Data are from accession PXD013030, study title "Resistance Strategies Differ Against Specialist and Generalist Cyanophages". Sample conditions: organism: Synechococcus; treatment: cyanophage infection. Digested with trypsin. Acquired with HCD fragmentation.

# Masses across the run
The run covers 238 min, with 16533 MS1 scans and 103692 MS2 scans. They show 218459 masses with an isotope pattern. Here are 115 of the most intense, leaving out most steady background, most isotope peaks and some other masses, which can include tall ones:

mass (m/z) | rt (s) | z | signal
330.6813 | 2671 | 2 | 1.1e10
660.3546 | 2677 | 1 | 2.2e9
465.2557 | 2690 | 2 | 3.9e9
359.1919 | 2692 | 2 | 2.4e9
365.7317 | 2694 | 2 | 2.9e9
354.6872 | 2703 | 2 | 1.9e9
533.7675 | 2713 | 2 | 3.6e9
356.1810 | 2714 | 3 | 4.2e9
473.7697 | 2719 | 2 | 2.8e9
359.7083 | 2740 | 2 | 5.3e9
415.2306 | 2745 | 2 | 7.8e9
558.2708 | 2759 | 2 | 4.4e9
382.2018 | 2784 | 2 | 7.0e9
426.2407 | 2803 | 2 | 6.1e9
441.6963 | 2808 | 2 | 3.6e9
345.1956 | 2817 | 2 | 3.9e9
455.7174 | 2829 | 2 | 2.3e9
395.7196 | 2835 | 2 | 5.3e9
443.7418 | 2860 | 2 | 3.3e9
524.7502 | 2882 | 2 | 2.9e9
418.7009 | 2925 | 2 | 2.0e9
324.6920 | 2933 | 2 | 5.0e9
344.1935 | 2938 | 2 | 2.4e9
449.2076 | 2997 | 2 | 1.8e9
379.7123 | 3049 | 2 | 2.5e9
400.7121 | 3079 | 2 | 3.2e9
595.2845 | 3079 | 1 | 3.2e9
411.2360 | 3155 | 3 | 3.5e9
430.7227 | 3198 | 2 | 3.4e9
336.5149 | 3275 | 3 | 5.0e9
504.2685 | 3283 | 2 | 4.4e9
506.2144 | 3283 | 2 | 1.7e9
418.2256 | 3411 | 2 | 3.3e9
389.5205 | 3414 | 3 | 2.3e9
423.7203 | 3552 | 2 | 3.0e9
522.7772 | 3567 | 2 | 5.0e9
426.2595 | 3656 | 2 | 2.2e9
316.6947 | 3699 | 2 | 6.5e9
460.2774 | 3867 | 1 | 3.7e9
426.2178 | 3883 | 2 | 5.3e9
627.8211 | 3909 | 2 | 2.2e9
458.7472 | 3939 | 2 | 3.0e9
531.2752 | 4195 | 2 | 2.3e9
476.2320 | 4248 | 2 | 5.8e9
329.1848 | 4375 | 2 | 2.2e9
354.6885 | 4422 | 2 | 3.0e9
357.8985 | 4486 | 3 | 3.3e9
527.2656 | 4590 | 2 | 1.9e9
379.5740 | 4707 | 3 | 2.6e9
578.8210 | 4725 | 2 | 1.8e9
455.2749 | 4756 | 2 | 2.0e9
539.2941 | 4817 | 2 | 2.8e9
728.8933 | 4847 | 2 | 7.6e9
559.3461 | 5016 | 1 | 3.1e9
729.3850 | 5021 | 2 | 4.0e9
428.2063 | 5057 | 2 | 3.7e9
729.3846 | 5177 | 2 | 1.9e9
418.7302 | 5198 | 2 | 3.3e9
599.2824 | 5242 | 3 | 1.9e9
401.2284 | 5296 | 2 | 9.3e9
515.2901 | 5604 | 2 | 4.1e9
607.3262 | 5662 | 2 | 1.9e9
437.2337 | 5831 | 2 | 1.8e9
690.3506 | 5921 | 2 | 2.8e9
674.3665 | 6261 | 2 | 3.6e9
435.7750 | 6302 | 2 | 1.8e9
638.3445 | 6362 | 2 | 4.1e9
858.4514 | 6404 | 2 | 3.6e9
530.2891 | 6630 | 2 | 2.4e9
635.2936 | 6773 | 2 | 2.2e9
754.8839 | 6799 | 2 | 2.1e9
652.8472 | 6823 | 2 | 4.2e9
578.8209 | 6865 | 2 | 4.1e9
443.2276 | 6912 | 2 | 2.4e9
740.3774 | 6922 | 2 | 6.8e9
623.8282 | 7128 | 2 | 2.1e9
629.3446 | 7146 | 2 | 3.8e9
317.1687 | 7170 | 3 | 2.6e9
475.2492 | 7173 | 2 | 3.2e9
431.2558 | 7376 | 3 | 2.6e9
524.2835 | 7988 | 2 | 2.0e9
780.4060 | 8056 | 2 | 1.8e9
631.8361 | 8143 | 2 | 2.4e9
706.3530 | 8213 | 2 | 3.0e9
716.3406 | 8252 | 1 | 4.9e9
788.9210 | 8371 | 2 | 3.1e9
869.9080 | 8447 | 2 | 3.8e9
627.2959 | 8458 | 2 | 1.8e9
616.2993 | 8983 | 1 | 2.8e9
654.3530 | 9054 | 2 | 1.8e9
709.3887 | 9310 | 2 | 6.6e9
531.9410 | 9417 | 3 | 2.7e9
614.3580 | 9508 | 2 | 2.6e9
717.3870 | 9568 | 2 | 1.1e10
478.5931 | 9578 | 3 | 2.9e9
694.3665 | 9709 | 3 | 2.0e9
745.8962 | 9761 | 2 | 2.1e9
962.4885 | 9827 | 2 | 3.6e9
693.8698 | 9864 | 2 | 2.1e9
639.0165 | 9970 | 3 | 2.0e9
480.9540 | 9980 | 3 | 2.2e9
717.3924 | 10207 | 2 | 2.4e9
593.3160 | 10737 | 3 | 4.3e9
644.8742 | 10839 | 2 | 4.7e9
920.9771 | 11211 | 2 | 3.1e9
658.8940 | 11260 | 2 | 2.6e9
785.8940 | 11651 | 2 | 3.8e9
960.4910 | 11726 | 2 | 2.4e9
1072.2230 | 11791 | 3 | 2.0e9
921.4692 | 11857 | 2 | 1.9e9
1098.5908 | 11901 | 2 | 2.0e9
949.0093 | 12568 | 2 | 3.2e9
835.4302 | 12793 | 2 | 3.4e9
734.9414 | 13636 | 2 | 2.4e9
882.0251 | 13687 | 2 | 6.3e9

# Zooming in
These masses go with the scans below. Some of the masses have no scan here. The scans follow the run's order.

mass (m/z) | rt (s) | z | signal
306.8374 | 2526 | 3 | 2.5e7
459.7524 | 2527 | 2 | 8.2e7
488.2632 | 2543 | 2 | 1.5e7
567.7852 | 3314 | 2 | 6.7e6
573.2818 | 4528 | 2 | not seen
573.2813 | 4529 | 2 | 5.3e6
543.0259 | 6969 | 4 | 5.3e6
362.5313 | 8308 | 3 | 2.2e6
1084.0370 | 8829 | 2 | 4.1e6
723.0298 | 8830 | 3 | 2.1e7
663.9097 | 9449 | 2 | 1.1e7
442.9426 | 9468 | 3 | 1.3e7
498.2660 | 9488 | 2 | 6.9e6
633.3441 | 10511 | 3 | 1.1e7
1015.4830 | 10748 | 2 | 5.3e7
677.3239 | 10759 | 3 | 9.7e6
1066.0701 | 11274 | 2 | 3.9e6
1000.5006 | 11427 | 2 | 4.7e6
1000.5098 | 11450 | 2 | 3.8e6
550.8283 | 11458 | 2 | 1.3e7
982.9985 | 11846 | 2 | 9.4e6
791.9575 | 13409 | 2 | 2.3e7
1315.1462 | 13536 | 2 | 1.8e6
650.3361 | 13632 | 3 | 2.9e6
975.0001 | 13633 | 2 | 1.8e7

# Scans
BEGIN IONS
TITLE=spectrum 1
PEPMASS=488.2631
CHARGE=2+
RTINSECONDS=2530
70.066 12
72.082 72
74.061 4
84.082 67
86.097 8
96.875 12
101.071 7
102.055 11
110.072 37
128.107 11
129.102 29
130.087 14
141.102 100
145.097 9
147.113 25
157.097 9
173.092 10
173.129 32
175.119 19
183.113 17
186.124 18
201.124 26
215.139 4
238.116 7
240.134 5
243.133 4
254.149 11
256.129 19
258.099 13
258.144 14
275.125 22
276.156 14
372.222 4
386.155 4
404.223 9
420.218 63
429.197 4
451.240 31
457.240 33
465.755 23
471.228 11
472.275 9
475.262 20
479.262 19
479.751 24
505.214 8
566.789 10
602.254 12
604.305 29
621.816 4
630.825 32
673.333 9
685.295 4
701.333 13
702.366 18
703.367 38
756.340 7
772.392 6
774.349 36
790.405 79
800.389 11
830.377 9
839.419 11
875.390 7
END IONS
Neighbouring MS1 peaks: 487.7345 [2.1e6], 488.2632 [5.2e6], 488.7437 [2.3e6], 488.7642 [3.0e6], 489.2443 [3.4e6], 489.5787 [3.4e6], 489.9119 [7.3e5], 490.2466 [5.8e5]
Top candidate: K(cam)SVEATQR
ID confidence: 0.55
Lower-ranked matches: (cam)-KSVEATQR, probability 0.35
Positional isomers that this scan does not fully resolve.
Peaks accounted for (first sequence): {"y7": 790.405, "Imm-V": 72.082, "y6": 703.367, "y5": 604.305, "p-NH3++": 479.751, "y4": 475.262, "y1": 175.119, "p-H2O++": 479.262, "b2-NH3": 256.129, "Imm-E": 102.055, "y3": 404.223, "Imm-Q": 101.071, "y7-H2O": 772.392, "Imm-T": 74.061, "b3": 372.222}

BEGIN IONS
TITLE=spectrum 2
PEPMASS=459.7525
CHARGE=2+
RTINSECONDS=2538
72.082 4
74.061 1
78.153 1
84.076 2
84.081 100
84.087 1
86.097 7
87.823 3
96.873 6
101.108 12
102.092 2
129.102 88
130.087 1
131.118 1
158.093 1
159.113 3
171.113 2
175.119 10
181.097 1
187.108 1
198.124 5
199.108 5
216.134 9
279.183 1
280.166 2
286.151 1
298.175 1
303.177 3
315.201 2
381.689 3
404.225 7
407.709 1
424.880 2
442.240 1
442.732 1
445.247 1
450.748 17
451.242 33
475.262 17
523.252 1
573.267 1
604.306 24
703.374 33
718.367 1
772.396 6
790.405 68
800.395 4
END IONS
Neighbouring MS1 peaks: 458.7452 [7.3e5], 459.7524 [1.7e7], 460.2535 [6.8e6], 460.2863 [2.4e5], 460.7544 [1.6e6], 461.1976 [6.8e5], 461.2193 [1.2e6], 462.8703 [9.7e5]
Top candidate: KSVEATQR
ID confidence: 0.99
Peaks accounted for: {"Imm-K-NH3": 84.081, "y7": 790.405, "p-NH3++": 451.242, "y6": 703.374, "y5": 604.306, "y4": 475.262, "p-H2O++": 450.748, "a1": 101.108, "y1": 175.119, "b2": 216.134, "y3": 404.225, "y7-H2O": 772.396, "b2-H2O": 198.124, "b2-NH3": 199.108, "Imm-V": 72.082, "int(SV-CO)": 159.113, "y2": 303.177, "b3": 315.201, "Imm-T": 74.061, "int(SV)": 187.108, "y2-NH3": 286.151, "y1-NH3": 158.093, "b3-NH3": 298.175}

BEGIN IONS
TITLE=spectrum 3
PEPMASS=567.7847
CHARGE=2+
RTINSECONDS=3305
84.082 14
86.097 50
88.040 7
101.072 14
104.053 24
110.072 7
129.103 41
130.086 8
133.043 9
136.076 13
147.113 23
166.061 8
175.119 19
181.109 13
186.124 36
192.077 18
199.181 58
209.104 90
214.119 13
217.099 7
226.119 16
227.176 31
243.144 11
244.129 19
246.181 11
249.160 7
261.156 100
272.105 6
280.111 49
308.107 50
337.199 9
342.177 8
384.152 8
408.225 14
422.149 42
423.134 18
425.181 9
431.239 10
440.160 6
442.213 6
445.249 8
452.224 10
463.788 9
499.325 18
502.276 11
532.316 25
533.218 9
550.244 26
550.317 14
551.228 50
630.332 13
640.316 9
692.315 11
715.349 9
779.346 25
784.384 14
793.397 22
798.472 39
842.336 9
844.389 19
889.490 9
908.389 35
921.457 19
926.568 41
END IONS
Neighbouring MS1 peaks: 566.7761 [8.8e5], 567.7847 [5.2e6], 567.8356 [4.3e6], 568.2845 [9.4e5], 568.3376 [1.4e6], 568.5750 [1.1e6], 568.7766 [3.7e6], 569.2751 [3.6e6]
Top candidate: LLESGNQAM(ox)R
ID confidence: 0.90
Peaks accounted for: {"a2": 199.181, "Imm-L/I": 86.097, "y8": 908.389, "b2": 227.176, "y7": 779.346, "Imm-M": 104.053, "y8-CH4SO": 844.389, "y1": 175.119, "Imm-Q": 101.072, "y6": 692.315, "y7-CH4SO": 715.349}
Likely co-fragmented peptide: AHKGELPGVVK/2 at m/z 567.84, with y1 147.113, b2 209.104, y2 246.181, b3 337.199, y5 499.325, y8 798.472, b9 889.490, y9 926.568

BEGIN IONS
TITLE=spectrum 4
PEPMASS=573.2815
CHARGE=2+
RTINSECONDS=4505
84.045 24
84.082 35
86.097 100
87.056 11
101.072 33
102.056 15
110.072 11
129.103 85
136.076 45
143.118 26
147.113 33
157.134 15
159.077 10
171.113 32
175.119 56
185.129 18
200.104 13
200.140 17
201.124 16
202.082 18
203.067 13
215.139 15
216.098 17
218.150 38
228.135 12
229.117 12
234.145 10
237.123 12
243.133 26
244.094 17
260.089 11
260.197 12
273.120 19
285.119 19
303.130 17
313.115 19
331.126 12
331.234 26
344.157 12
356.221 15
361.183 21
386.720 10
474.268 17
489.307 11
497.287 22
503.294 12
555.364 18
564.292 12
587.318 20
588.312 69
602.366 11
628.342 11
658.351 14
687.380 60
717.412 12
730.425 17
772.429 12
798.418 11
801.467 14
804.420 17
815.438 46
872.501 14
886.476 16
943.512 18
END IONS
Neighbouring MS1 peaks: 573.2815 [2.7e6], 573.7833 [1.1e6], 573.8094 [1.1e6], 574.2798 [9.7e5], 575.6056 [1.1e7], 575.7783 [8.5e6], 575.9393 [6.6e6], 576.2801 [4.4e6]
Top candidate: SN(deam)GAQVNLADR
ID confidence: 0.98
Peaks accounted for: {"Imm-L/I": 86.097, "y5": 588.312, "y6": 687.380, "y1": 175.119, "y7": 815.438, "Imm-Q": 101.072, "Imm-Q-NH3": 84.045, "y3": 361.183, "b4-H2O": 313.115, "y2-NH3": 273.120, "a4": 303.130, "int(N(deam)GA)": 244.094, "y4": 474.268, "y8": 886.476, "b2": 203.067, "y3-NH3": 344.157, "b4": 331.126, "b3": 260.089, "Imm-N": 87.056, "y7-NH3": 798.418}

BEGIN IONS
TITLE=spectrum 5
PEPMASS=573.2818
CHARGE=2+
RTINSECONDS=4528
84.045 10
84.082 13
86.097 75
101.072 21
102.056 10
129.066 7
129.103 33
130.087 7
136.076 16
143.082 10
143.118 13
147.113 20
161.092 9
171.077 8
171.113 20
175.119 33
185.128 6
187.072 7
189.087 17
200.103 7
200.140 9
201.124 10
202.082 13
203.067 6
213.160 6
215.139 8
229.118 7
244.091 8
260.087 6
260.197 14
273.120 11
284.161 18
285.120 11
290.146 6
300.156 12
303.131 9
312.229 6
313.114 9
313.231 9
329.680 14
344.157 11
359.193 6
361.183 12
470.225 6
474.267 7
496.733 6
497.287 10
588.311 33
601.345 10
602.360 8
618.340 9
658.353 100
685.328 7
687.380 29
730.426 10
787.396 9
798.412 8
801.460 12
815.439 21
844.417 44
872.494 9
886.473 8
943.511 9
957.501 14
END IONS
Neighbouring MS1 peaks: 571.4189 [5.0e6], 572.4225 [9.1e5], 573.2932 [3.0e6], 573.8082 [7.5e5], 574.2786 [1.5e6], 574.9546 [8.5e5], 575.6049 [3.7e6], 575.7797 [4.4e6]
The same precursor as scan 4 and at about the same time. Recurring here: scan 4's b3, y1, y3, y4, y5, y6, y7 and y8.
Top candidate: SN(deam)GAQVNLADR
ID confidence: 0.98
Peaks accounted for: {"Imm-L/I": 86.097, "y5": 588.311, "y1": 175.119, "y6": 687.380, "Imm-Q": 101.072, "y7": 815.439, "int(LAD)": 300.156, "y3": 361.183, "y2-NH3": 273.120, "y3-NH3": 344.157, "Imm-Q-NH3": 84.045, "b4-H2O": 313.114, "int(N(deam)GA)": 244.091, "y7-NH3": 798.412, "y8": 886.473, "y4": 474.267, "b3": 260.087, "y2": 290.146, "b2": 203.067}

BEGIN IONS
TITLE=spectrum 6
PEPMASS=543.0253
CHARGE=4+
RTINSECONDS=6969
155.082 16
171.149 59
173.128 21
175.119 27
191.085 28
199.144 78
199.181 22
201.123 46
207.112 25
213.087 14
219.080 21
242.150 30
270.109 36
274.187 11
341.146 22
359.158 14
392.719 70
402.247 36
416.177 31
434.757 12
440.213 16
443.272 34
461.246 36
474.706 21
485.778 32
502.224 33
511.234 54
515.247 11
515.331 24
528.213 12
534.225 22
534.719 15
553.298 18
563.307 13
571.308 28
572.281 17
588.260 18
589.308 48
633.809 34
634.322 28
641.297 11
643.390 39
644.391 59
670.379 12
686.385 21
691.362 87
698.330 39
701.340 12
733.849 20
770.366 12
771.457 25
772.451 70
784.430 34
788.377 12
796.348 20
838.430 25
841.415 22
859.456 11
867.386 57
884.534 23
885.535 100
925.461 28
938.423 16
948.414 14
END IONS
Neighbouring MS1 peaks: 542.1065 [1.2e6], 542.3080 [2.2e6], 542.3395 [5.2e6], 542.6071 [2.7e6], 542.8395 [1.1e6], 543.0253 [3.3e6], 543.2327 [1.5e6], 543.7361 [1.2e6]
Top candidate: YELHHGVTITDEAIQTANR via the M+1 peak
ID confidence: 0.90
Peaks accounted for: {"y5": 589.308, "b12++": 698.330, "y4": 461.246, "b11++": 633.809, "y1": 175.119, "b13++": 733.849, "y5-NH3": 572.281}

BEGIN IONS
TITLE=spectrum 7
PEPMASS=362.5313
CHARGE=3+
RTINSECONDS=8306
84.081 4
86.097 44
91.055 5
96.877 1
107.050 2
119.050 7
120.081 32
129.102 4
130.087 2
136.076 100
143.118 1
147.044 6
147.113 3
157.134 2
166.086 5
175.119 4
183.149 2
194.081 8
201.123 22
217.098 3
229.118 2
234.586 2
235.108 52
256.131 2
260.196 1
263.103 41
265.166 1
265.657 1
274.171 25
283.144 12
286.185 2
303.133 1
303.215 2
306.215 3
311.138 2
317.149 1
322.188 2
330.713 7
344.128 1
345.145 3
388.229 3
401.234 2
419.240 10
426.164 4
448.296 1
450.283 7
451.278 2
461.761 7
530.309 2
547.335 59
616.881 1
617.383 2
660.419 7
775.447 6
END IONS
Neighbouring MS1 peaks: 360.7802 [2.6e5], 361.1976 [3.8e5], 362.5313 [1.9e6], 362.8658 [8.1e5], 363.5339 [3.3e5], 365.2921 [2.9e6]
Top candidate: YFDIPFRK
ID confidence: 0.99
Peaks accounted for: {"Imm-Y": 136.076, "y4": 547.335, "int(FD-CO)": 235.108, "Imm-L/I": 86.097, "int(FD)": 263.103, "Imm-F": 120.081, "y4++": 274.171, "int(DI-CO)": 201.123, "a2": 283.144, "y7++": 461.761, "y5": 660.419, "y5++": 330.713, "y3": 450.283, "y6": 775.447, "Imm-K-NH3": 84.081, "y1-H2O": 129.102, "b3": 426.164, "y1": 147.113, "y6++": 388.229, "y4-NH3": 530.309, "int(DI)": 229.118, "y1-NH3": 130.087, "b2": 311.138, "y2-NH3": 286.185, "y2": 303.215, "y4-NH3++": 265.657}

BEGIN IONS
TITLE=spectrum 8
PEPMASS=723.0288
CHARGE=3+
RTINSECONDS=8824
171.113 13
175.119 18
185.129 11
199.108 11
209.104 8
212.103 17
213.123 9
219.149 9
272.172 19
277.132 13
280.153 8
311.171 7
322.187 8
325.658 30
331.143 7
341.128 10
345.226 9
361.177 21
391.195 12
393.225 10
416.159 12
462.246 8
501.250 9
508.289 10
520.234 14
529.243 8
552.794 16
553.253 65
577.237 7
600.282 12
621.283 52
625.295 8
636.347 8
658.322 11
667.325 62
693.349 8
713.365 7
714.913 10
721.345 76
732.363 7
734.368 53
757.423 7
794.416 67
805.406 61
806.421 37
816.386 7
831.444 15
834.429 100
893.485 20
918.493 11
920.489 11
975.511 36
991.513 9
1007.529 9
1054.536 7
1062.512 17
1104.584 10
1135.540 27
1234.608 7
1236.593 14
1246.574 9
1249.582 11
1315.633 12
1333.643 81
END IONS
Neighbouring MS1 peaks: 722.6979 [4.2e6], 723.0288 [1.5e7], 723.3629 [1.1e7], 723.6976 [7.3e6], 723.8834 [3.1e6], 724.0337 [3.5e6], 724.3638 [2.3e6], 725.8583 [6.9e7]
Top candidate: HAIAC(cam)PALPTC(cam)GLAITESER
ID confidence: 0.99
Peaks accounted for: {"b8": 834.429, "y12": 1333.643, "b7": 721.345, "b5": 553.253, "y12++": 667.325, "y7": 805.406, "y6": 734.368, "y5": 621.283, "y9": 975.511, "b6++": 325.658, "y10": 1135.540, "b7++": 361.177, "y1": 175.119, "y11": 1236.593, "y4": 520.234, "b5++": 277.132, "int(GL)": 171.113, "y12-H2O": 1315.633, "int(PTC(cam)GLA)": 600.282, "y3": 391.195, "int(PTC(cam)G)": 416.159, "int(PT)": 199.108, "y12-H2O++": 658.322, "int(AI)": 185.129, "y8": 918.493, "b12": 1249.582, "b4": 393.225, "b2": 209.104, "int(PTC(cam)GL)": 529.243, "b12++": 625.295, "a7": 693.349, "b3": 322.187, "int(C(cam)GL)": 331.143}

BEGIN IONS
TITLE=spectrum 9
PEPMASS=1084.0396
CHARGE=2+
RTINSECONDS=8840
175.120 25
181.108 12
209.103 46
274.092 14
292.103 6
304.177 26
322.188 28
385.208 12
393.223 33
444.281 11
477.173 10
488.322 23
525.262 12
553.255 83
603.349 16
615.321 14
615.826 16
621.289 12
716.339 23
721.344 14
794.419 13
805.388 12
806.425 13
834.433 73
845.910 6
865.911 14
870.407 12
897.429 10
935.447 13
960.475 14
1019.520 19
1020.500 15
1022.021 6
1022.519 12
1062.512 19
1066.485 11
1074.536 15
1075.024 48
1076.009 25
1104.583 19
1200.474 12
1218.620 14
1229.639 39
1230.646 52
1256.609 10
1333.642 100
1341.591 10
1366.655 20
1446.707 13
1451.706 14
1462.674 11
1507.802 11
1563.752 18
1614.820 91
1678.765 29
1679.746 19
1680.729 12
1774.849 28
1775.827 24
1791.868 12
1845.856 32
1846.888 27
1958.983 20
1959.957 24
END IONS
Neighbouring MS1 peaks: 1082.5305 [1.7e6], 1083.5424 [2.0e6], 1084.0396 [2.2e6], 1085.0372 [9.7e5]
Same neutral mass as scan 8, in a different charge state and at about the same time. The peaks in common include scan 8's b3, b4, b5, b7, b8, y1, y5 and y12.
Top candidate: HAIAC(cam)PALPTC(cam)GLAITESER
ID confidence: 0.90
Peaks accounted for: {"y12": 1333.642, "y15": 1614.820, "b5": 553.255, "b8": 834.433, "p-H2O++": 1075.024, "b2": 209.103, "b4": 393.223, "y17": 1845.856, "b3": 322.188, "y16": 1774.849, "b3-H2O": 304.177, "y1": 175.120, "y18": 1958.983, "b7": 721.344, "y13": 1446.707, "y5": 621.289, "a2": 181.108, "a5": 525.262}

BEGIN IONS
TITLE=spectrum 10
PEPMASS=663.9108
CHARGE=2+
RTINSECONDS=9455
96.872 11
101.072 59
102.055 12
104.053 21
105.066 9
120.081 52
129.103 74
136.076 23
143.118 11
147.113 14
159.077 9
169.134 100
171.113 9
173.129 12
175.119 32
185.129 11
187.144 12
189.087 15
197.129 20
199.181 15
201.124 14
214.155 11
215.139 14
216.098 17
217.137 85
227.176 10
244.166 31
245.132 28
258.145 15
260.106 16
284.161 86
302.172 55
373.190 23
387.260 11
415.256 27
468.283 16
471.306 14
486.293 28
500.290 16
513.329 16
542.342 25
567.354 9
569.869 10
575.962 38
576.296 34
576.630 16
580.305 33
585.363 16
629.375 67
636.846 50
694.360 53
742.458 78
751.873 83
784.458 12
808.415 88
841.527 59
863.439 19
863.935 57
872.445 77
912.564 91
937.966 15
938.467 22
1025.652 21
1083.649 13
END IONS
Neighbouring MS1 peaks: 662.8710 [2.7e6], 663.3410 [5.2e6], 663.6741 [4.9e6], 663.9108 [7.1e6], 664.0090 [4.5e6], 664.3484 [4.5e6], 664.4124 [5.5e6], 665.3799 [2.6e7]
Top candidate: STLIAVLSAARPK
ID confidence: 0.99
Peaks accounted for: {"y9": 912.564, "b3-H2O": 284.161, "y7": 742.458, "y1-H2O": 129.103, "y6": 629.375, "y8": 841.527, "b3": 302.172, "y2": 244.166, "b5": 486.293, "b4": 415.256, "y5": 542.342, "y10": 1025.652, "b5-H2O": 468.283, "y10++": 513.329, "b6": 585.363, "b2": 189.087, "y4": 471.306, "y1": 147.113, "b11": 1083.649, "a4": 387.260, "y11++": 569.869, "b6-H2O": 567.354}

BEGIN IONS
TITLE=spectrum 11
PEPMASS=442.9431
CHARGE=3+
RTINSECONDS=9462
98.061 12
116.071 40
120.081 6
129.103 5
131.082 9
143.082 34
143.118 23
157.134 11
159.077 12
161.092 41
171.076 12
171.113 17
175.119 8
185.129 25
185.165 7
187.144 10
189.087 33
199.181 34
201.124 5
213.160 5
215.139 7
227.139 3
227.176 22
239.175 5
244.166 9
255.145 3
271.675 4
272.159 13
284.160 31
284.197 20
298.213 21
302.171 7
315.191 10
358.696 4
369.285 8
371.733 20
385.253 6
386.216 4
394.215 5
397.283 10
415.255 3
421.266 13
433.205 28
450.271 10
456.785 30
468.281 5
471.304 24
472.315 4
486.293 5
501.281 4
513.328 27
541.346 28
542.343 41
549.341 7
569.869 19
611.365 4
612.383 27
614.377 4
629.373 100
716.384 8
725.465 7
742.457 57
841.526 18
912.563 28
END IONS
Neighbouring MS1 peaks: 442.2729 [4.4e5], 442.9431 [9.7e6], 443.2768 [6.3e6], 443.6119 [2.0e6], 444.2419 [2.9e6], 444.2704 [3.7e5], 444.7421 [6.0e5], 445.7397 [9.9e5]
Same neutral mass as scan 10, in a different charge state and at about the same time. Shared peaks include that scan's y4, y5, y6, y7, y8, y9, y10++ and y11++.
Top candidate: STLIAVLSAARPK
ID confidence: 0.99
Peaks accounted for: {"y6": 629.373, "y7": 742.457, "a2": 161.092, "y5": 542.343, "int(AA)": 143.082, "int(LI-CO)": 199.181, "b2": 189.087, "b3-H2O": 284.160, "y9++": 456.785, "y9": 912.563, "y10++": 513.328, "int(IA)": 185.129, "y4": 471.304, "int(AV-CO)": 143.118, "int(LI)": 227.176, "int(LIA)": 298.213, "int(IAV)": 284.197, "y7++": 371.733, "y11++": 569.869, "y8": 841.526, "int(AV)": 171.113, "y8++": 421.266, "int(LSA)": 272.159, "b2-H2O": 171.076, "int(SA)": 159.077, "int(IA-CO)": 157.134, "int(LIAV)": 397.283, "y6++": 315.191, "int(TL-CO)": 187.144, "int(SA-CO)": 131.082, "y2": 244.166, "b3": 302.171, "int(TL)": 215.139, "int(VL-CO)": 185.165, "b5-H2O": 468.281, "int(VL)": 213.160, "b5": 486.293, "int(LS)": 201.124, "y1-H2O": 129.103, "y6-H2O": 611.365, "int(SAAR)": 386.216, "y5++": 271.675, "y2-NH3": 227.139, "b4": 415.255}

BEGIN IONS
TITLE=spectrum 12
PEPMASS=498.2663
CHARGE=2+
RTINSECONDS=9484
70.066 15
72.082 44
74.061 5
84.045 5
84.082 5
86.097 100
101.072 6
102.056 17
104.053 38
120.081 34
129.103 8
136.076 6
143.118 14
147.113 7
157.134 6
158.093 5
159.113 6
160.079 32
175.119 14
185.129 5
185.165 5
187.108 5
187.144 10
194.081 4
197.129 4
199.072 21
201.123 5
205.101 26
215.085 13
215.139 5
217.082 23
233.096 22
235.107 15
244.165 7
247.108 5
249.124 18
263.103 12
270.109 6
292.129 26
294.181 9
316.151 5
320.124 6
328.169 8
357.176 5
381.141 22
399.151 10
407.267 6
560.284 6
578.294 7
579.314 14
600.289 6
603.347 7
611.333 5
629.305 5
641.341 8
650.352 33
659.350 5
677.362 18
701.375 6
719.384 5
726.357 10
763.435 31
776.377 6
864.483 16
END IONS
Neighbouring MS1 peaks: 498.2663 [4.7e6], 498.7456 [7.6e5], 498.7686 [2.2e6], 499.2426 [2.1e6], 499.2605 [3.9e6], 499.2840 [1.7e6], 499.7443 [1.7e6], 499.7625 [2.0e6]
Top candidate: MTIAGDLFK
ID confidence: 0.99
Peaks accounted for: {"Imm-L/I": 86.097, "Imm-M": 104.053, "Imm-F": 120.081, "y6": 650.352, "y7": 763.435, "a2": 205.101, "b2": 233.096, "y8": 864.483, "y5": 579.314, "b2-H2O": 215.085, "int(TI-CO)": 187.144, "y2": 294.181, "y1-H2O": 129.103, "b3-H2O": 328.169, "y1": 147.113, "int(IA-CO)": 157.134, "y3": 407.267, "int(IA)": 185.129, "Imm-T": 74.061, "int(TI)": 215.139, "int(IAGD)": 357.176, "Imm-K-NH3": 84.082, "int(TI-H2O)": 197.129}

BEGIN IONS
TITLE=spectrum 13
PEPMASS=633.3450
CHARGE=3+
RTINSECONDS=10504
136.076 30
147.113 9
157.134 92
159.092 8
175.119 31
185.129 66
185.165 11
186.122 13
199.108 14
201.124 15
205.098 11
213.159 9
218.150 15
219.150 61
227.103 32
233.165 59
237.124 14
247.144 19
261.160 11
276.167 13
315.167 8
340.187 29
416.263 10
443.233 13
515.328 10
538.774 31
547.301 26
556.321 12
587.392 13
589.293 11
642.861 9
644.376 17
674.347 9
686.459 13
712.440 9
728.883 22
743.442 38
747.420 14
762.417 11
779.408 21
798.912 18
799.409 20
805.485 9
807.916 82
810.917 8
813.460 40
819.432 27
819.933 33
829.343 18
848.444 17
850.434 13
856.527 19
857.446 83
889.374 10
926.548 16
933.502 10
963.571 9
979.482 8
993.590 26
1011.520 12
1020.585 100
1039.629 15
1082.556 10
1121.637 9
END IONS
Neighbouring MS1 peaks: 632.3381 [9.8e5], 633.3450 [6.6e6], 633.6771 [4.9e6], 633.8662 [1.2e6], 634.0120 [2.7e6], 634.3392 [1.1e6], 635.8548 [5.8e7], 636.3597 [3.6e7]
Top candidate: AIVGTGDYQHIVEVLQR
ID confidence: 0.99
Peaks accounted for: {"a2": 157.134, "y15++": 857.446, "y14++": 807.916, "b2": 185.129, "y6": 743.442, "y1": 175.119, "Imm-Y": 136.076, "y8": 993.590, "y12++": 728.883, "y13++": 779.408, "y14-NH3++": 799.409, "y7": 856.527, "y14-H2O++": 798.912, "y15-H2O++": 848.444, "y5": 644.376, "int(IV-CO)": 185.165, "y3": 416.263, "y4": 515.328, "int(IV)": 213.159, "y9": 1121.637, "y10++": 642.861, "int(VGTG)": 315.167}

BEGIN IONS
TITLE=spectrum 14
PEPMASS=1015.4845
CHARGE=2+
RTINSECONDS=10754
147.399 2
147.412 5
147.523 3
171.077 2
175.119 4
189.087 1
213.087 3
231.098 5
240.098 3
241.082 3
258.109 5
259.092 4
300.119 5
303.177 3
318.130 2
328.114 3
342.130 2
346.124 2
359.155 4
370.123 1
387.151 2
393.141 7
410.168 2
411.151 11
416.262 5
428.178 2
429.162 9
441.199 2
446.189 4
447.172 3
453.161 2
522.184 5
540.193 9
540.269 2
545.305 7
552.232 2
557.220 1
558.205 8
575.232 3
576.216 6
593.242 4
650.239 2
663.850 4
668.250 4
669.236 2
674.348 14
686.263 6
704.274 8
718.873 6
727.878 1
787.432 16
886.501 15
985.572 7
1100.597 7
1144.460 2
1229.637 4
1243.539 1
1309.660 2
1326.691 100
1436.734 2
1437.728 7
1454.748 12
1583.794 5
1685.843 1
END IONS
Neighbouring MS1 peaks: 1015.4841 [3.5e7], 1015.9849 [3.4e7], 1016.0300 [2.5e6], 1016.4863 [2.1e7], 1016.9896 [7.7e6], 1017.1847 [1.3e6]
Top candidate: EESTEQPEDVVIEELQR
ID confidence: 0.99
Peaks accounted for: {"y11": 1326.691, "y6": 787.432, "y7": 886.501, "y5": 674.348, "y12": 1454.748, "b4-H2O": 429.162, "b6": 704.274, "b5-H2O": 558.205, "y12-NH3": 1437.728, "y8": 985.572, "y4": 545.305, "y9": 1100.597, "y12-H2O++": 718.873, "b5": 576.216, "b6-H2O": 686.263, "y13": 1583.794, "y3": 416.262, "int(EQ)": 258.109, "a2": 231.098, "y11++": 663.850, "b2": 259.092, "int(TEQ)": 359.155, "y10": 1229.637, "y1": 175.119, "int(STEQ)": 446.189, "y2": 303.177, "b2-H2O": 241.082, "b3-H2O": 328.114, "int(EQ-H2O)": 240.098, "b4": 447.172, "int(PED)": 342.130, "b3": 346.124, "a3": 318.130, "int(PEDV)": 441.199, "y12-H2O": 1436.734, "int(ST-H2O)": 171.077, "int(PEDVV)": 540.269, "b10": 1144.460, "y11-NH3": 1309.660, "b11": 1243.539, "int(ST)": 189.087, "y12++": 727.878}

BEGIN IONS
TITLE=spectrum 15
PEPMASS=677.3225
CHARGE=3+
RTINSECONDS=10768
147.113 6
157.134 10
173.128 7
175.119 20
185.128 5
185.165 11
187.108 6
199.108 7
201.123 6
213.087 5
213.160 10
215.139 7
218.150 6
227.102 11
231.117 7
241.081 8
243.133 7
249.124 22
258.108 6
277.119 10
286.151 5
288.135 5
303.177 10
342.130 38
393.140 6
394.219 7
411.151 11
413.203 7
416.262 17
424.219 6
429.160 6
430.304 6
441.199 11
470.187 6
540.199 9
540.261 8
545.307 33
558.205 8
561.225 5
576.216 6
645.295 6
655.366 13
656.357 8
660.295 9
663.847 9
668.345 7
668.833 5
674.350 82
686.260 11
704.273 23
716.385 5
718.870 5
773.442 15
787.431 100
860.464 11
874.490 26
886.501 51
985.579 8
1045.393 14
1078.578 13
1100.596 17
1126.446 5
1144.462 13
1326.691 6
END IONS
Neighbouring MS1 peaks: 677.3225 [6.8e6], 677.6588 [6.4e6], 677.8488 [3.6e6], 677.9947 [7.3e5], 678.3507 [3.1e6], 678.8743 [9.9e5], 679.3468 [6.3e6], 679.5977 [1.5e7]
Same neutral mass as scan 14, at another charge and at about the same time. Recurring here: that scan's y4, y5, y6, y7, y8, y9, y11 and y11++.
Top candidate: EESTEQPEDVVIEELQR
ID confidence: 0.99
Peaks accounted for: {"y6": 787.431, "y5": 674.350, "y7": 886.501, "int(PED)": 342.130, "y4": 545.307, "b6": 704.273, "y1": 175.119, "y3": 416.262, "y9": 1100.596, "b9": 1045.393, "b10": 1144.462, "int(PEDV)": 441.199, "int(VI-CO)": 185.165, "b6-H2O": 686.260, "int(PE)": 227.102, "y2": 303.177, "int(VI)": 213.160, "y11++": 663.847, "b5-H2O": 558.205, "y8": 985.579, "b2-H2O": 241.081, "int(PE-CO)": 199.108, "y6++": 394.219, "int(IE-CO)": 215.139, "int(IE)": 243.133, "int(QPED)": 470.187, "b4-H2O": 429.160, "b5": 576.216, "y11": 1326.691, "int(EQ)": 258.108, "y12-H2O++": 718.870, "y2-NH3": 286.151, "b10-H2O": 1126.446}

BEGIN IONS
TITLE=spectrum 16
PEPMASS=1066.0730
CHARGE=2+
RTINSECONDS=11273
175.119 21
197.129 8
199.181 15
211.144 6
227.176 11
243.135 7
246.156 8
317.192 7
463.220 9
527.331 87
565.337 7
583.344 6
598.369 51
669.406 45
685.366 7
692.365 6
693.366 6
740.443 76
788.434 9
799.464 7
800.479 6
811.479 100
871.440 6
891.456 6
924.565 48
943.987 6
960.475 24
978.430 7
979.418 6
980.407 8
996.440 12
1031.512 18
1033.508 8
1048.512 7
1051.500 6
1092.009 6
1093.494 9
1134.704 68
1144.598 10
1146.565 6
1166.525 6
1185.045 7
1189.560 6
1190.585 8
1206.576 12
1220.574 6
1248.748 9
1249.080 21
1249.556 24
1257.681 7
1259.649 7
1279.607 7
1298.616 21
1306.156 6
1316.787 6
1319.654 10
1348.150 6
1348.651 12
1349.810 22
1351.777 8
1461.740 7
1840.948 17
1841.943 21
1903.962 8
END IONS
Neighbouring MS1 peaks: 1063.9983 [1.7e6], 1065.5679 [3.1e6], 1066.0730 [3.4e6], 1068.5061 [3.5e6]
Top candidate: unknown

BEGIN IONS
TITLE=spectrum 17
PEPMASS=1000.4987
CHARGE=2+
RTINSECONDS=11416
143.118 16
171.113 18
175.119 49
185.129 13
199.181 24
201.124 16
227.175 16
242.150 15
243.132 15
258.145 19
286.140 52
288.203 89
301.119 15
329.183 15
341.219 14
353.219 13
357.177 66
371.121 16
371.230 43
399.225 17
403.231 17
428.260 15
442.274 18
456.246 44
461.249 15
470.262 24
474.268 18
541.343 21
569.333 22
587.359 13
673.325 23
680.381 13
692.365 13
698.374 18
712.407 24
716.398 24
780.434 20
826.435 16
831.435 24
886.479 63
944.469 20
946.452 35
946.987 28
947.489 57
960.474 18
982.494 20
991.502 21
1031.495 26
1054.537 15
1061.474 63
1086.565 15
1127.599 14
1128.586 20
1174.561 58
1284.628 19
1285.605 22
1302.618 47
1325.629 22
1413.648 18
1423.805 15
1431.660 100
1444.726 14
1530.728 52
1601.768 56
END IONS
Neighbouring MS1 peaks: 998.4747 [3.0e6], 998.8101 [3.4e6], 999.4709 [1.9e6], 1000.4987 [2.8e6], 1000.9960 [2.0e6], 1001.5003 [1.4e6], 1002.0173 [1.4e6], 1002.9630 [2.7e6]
Top candidate: LN(deam)GIAVEQLDDDELADLR
ID confidence: 0.95
Peaks accounted for: {"y12": 1431.660, "y2": 288.203, "int(VEQ)": 357.177, "y9": 1061.474, "y10": 1174.561, "y14": 1601.768, "b3": 286.140, "y13": 1530.728, "y1": 175.119, "y11": 1302.618, "a4": 371.230, "y8": 946.452, "y6": 716.398, "b5": 470.262, "y11-NH3": 1285.605, "b6": 569.333, "a3": 258.145, "int(GI)": 171.113, "y4": 474.268, "b13": 1413.648, "b7": 698.374, "b4": 399.225, "y3": 403.231, "b8": 826.435, "a2": 201.124, "int(GI-CO)": 143.118, "b10": 1054.537, "int(EL)": 243.132, "int(QL)": 242.150, "int(GIAV)": 341.219, "int(IA)": 185.129}

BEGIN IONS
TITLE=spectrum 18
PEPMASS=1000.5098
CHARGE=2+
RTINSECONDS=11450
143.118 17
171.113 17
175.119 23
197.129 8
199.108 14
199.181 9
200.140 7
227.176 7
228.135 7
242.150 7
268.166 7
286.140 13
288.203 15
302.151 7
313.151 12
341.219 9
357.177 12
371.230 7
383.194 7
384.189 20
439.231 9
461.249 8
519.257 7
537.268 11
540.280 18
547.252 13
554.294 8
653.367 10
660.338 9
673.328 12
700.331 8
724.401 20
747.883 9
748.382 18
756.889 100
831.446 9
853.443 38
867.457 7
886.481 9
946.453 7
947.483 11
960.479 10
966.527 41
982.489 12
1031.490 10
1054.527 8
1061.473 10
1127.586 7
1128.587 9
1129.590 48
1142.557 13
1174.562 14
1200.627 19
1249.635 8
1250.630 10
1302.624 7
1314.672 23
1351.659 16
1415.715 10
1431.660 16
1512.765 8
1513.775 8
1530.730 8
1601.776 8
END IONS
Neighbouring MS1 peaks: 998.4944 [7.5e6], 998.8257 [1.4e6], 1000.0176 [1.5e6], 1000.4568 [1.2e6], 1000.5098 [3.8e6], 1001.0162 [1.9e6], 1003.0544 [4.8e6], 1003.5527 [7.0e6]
Top candidate: LNGIAVEQLDDDELADLR via the M+1 peak
ID confidence: 0.75
Lower-ranked matches: LN(deam)GIAVEQLDDDELADLR, probability 0.15
The extra dalton could be deamidation or an isotope peak.
Peaks accounted for (first sequence): {"y1": 175.119, "y12": 1431.660, "y2": 288.203, "y10": 1174.562, "y9": 1061.473, "y13": 1530.730, "y14": 1601.776, "b2": 228.135, "y11": 1302.624, "y8": 946.453, "a2": 200.140}

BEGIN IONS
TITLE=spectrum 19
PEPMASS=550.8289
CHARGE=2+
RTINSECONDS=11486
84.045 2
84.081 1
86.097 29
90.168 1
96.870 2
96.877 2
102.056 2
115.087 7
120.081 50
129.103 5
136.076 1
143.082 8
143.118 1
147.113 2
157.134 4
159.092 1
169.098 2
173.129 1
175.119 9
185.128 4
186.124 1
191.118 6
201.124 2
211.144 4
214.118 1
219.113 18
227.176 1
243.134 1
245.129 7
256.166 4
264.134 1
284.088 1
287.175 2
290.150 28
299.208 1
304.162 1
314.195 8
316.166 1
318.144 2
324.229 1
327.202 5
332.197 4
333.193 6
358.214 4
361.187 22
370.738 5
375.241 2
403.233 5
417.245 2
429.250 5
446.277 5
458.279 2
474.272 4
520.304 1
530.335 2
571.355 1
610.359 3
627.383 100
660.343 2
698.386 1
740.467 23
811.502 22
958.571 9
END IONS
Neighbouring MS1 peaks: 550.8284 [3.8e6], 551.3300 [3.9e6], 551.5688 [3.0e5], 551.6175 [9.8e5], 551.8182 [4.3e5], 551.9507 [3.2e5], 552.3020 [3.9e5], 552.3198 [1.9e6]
Top candidate: AAFALPLLER
ID confidence: 0.99
Peaks accounted for: {"y5": 627.383, "Imm-F": 120.081, "Imm-L/I": 86.097, "b3": 290.150, "y6": 740.467, "y7": 811.502, "b4": 361.187, "int(AF)": 219.113, "y1": 175.119, "y8": 958.571, "y5++": 314.195, "b2": 143.082, "a2": 115.087, "int(AF-CO)": 191.118, "a4": 333.193, "a5": 446.277, "y6++": 370.738, "int(FALP)": 429.250, "int(AFAL)": 403.233, "int(FAL)": 332.197, "int(AL)": 185.128, "b5": 474.272, "int(LP)": 211.144, "int(AL-CO)": 157.134, "y5-NH3": 610.359, "Imm-E": 102.056, "y4": 530.335, "Imm-E-H2O": 84.045, "y3": 417.245, "y2": 304.162, "int(LPL)": 324.229, "int(LL)": 227.176, "int(LE)": 243.134}

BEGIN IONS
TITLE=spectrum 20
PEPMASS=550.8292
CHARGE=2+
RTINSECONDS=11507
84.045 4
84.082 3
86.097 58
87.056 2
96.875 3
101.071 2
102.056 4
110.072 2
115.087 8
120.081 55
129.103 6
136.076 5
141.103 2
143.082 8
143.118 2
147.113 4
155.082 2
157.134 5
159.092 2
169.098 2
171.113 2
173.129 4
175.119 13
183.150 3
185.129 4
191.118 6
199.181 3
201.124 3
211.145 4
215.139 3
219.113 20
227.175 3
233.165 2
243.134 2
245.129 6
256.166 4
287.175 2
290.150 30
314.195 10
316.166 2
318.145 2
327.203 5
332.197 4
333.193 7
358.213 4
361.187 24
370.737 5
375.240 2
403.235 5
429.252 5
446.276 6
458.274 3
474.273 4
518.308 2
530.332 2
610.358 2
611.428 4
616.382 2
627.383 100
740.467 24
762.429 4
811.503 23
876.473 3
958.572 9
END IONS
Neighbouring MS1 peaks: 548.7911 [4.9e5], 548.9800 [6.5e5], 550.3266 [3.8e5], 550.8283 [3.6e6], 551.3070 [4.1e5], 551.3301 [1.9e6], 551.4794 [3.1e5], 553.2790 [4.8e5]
The same precursor as scan 19 and at about the same time. Shared peaks include that scan's y1, y4, y5, y5++, y6, y6++, y7 and y8.
Top candidate: AAFALPLLER
ID confidence: 0.99
Peaks accounted for: {"y5": 627.383, "Imm-L/I": 86.097, "Imm-F": 120.081, "b3": 290.150, "b4": 361.187, "y6": 740.467, "y7": 811.503, "int(AF)": 219.113, "y1": 175.119, "y5++": 314.195, "y8": 958.572, "a2": 115.087, "b2": 143.082, "a4": 333.193, "int(AF-CO)": 191.118, "a5": 446.276, "int(AFAL)": 403.235, "int(FALP)": 429.252, "int(AL-CO)": 157.134, "y6++": 370.737, "int(LP)": 211.145, "Imm-E": 102.056, "b5": 474.273, "int(AL)": 185.129, "int(FAL)": 332.197, "Imm-E-H2O": 84.045, "int(LL-CO)": 199.181, "int(LE-CO)": 215.139, "int(LP-CO)": 183.150, "int(LL)": 227.175, "y5-NH3": 610.358, "y4": 530.332, "int(LE)": 243.134}

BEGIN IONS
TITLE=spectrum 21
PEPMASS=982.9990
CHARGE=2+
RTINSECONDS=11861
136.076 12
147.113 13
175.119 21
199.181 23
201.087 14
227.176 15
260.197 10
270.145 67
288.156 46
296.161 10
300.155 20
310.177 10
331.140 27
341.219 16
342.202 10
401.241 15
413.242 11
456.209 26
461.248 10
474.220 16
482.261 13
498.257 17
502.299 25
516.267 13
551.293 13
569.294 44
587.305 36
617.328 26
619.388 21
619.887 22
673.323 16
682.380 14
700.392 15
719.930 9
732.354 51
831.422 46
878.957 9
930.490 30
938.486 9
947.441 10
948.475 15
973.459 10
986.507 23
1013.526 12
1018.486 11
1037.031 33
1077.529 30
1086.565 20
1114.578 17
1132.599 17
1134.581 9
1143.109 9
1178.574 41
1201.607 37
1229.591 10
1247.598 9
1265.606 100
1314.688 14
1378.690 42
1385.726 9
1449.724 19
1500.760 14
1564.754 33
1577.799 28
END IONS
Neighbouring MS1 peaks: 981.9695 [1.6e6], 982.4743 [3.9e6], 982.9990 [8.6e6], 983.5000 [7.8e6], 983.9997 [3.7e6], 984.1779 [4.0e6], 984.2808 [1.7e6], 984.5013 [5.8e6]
Top candidate: SSIIDALSTM(ox)VVDDNQLK
ID confidence: 0.99
Peaks accounted for: {"y11": 1265.606, "b3-H2O": 270.145, "y6": 732.354, "y7": 831.422, "b3": 288.156, "b6-H2O": 569.294, "y12": 1378.690, "y10": 1178.574, "y11-CH4SO": 1201.607, "b6": 587.305, "y14": 1564.754, "y9": 1077.529, "y8": 930.490, "y5": 617.328, "y4": 502.299, "int(II-CO)": 199.181, "int(IDA)": 300.155, "y13": 1449.724, "b5-H2O": 498.257, "y10-CH4SO": 1114.578, "int(II)": 227.176, "b7": 700.392, "b4": 401.241, "y14-CH4SO": 1500.760, "b7-H2O": 682.380, "y12-CH4SO": 1314.688, "b5": 516.267, "y1": 147.113, "y9-CH4SO": 1013.526, "int(IIDA)": 413.242, "int(IID)": 342.202, "y2": 260.197, "b11": 1134.581, "y11-H2O": 1247.598, "y13-CH4SO": 1385.726}

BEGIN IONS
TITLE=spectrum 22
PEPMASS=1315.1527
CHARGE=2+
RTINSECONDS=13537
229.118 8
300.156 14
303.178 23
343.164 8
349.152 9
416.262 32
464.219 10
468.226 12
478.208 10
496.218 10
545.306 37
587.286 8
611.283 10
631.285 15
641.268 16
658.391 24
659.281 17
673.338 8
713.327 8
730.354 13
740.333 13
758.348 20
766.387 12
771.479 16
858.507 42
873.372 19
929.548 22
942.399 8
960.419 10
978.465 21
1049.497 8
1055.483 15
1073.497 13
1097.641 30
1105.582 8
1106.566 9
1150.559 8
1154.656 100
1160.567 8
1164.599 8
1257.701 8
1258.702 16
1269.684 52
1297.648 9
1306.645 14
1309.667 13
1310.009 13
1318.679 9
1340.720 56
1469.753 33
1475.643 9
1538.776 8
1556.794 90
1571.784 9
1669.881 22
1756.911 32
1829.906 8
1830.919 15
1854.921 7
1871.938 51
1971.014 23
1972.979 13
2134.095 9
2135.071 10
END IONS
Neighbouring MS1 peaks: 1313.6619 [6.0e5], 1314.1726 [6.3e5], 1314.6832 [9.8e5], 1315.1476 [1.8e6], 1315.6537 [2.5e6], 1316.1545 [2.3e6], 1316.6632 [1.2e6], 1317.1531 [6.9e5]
Top candidate: FGGSFYVDSLSEADGPAASLLELQR
ID confidence: 0.90
Peaks accounted for: {"y11": 1154.656, "y15": 1556.794, "y13": 1340.720, "y12": 1269.684, "y18": 1871.938, "y7": 858.507, "y4": 545.306, "y14": 1469.753, "y17": 1756.911, "y3": 416.262, "y10": 1097.641, "y5": 658.391, "y19": 1971.014, "y2": 303.178, "y8": 929.548, "y16": 1669.881, "b7": 758.348, "b8": 873.372, "b6": 659.281, "y6": 771.479, "b6-H2O": 641.268, "b10-H2O": 1055.483, "a6": 631.285, "p-NH3++": 1306.645, "b10": 1073.497, "b7-H2O": 740.333, "a7": 730.354, "a5": 468.226, "b5-H2O": 478.208, "b5": 496.218, "b9": 960.419, "b14": 1475.643, "y20": 2134.095, "b4": 349.152, "b9-H2O": 942.399, "y15-H2O": 1538.776, "y18-NH3": 1854.921}

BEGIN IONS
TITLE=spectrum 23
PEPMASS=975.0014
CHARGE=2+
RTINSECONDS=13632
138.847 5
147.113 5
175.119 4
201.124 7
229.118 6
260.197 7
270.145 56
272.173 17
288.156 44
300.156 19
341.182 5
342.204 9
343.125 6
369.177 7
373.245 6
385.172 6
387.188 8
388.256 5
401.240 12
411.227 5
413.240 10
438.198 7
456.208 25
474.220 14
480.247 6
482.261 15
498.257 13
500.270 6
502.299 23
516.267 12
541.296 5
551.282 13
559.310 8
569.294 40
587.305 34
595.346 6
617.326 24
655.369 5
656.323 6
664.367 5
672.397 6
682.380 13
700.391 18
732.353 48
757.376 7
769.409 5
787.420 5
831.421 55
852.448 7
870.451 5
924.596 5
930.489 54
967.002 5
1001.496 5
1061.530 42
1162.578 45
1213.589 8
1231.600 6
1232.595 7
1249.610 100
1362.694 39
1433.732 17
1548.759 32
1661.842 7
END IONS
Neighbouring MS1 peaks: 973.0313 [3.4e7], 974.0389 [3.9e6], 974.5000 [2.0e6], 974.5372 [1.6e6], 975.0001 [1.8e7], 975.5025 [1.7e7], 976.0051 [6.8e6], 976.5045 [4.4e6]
Relative to scan 21, the neutral mass is about 16.00 Da lighter. Recurring here: that scan's b7, y1, y2, y4, y5, y6, y7 and y8. Moved by the same mass: scan 21's y9 to 1061.530, y10 to 1162.578, y11 to 1249.610, y12 to 1362.694, y13 to 1433.732.
Top candidate: SSIIDALSTMVVDDNQLK
ID confidence: 0.99
Peaks accounted for: {"y11": 1249.610, "b3-H2O": 270.145, "y7": 831.421, "y8": 930.489, "y6": 732.353, "y10": 1162.578, "b3": 288.156, "y9": 1061.530, "b6-H2O": 569.294, "y12": 1362.694, "b6": 587.305, "y14": 1548.759, "y5": 617.326, "y4": 502.299, "int(IDA)": 300.156, "b7": 700.391, "y13": 1433.732, "b5-H2O": 498.257, "b7-H2O": 682.380, "b4": 401.240, "b5": 516.267, "int(IIDA)": 413.240, "int(IID)": 342.204, "int(DALS)": 387.188, "a6": 559.310, "y15": 1661.842, "y2": 260.197, "y11-H2O 13C": 1232.595, "int(SI)": 201.124, "a4": 373.245, "a7": 672.397, "int(ID)": 229.118, "y11-H2O": 1231.600, "b9-H2O": 870.451, "b10-H2O": 1001.496, "y1": 147.113, "y3": 388.256, "b8-H2O": 769.409, "b8": 787.420}

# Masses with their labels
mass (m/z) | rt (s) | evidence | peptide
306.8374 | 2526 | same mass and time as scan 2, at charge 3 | KSVEATQR
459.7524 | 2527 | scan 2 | KSVEATQR
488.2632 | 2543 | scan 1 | K(cam)SVEATQR (site uncertain)
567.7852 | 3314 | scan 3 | LLESGNQAM(ox)R
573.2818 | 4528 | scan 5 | SN(deam)GAQVNLADR
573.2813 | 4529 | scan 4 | SN(deam)GAQVNLADR
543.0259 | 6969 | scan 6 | YELHHGVTITDEAIQTANR via the M+1 peak
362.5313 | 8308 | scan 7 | YFDIPFRK
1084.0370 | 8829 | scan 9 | HAIAC(cam)PALPTC(cam)GLAITESER
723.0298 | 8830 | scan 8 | HAIAC(cam)PALPTC(cam)GLAITESER
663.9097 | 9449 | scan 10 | STLIAVLSAARPK
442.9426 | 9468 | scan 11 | STLIAVLSAARPK
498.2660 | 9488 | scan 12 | MTIAGDLFK
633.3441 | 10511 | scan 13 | AIVGTGDYQHIVEVLQR
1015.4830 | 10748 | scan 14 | EESTEQPEDVVIEELQR
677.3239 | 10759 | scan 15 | EESTEQPEDVVIEELQR
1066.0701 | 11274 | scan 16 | unknown
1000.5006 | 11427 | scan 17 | LN(deam)GIAVEQLDDDELADLR
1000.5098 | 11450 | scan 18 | LNGIAVEQLDDDELADLR via the M+1 peak (uncertain)
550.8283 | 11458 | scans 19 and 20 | AAFALPLLER
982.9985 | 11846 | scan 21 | SSIIDALSTM(ox)VVDDNQLK
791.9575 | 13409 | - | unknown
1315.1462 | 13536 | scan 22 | FGGSFYVDSLSEADGPAASLLELQR
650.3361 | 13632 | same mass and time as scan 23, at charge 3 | SSIIDALSTMVVDDNQLK
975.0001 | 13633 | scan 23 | SSIIDALSTMVVDDNQLK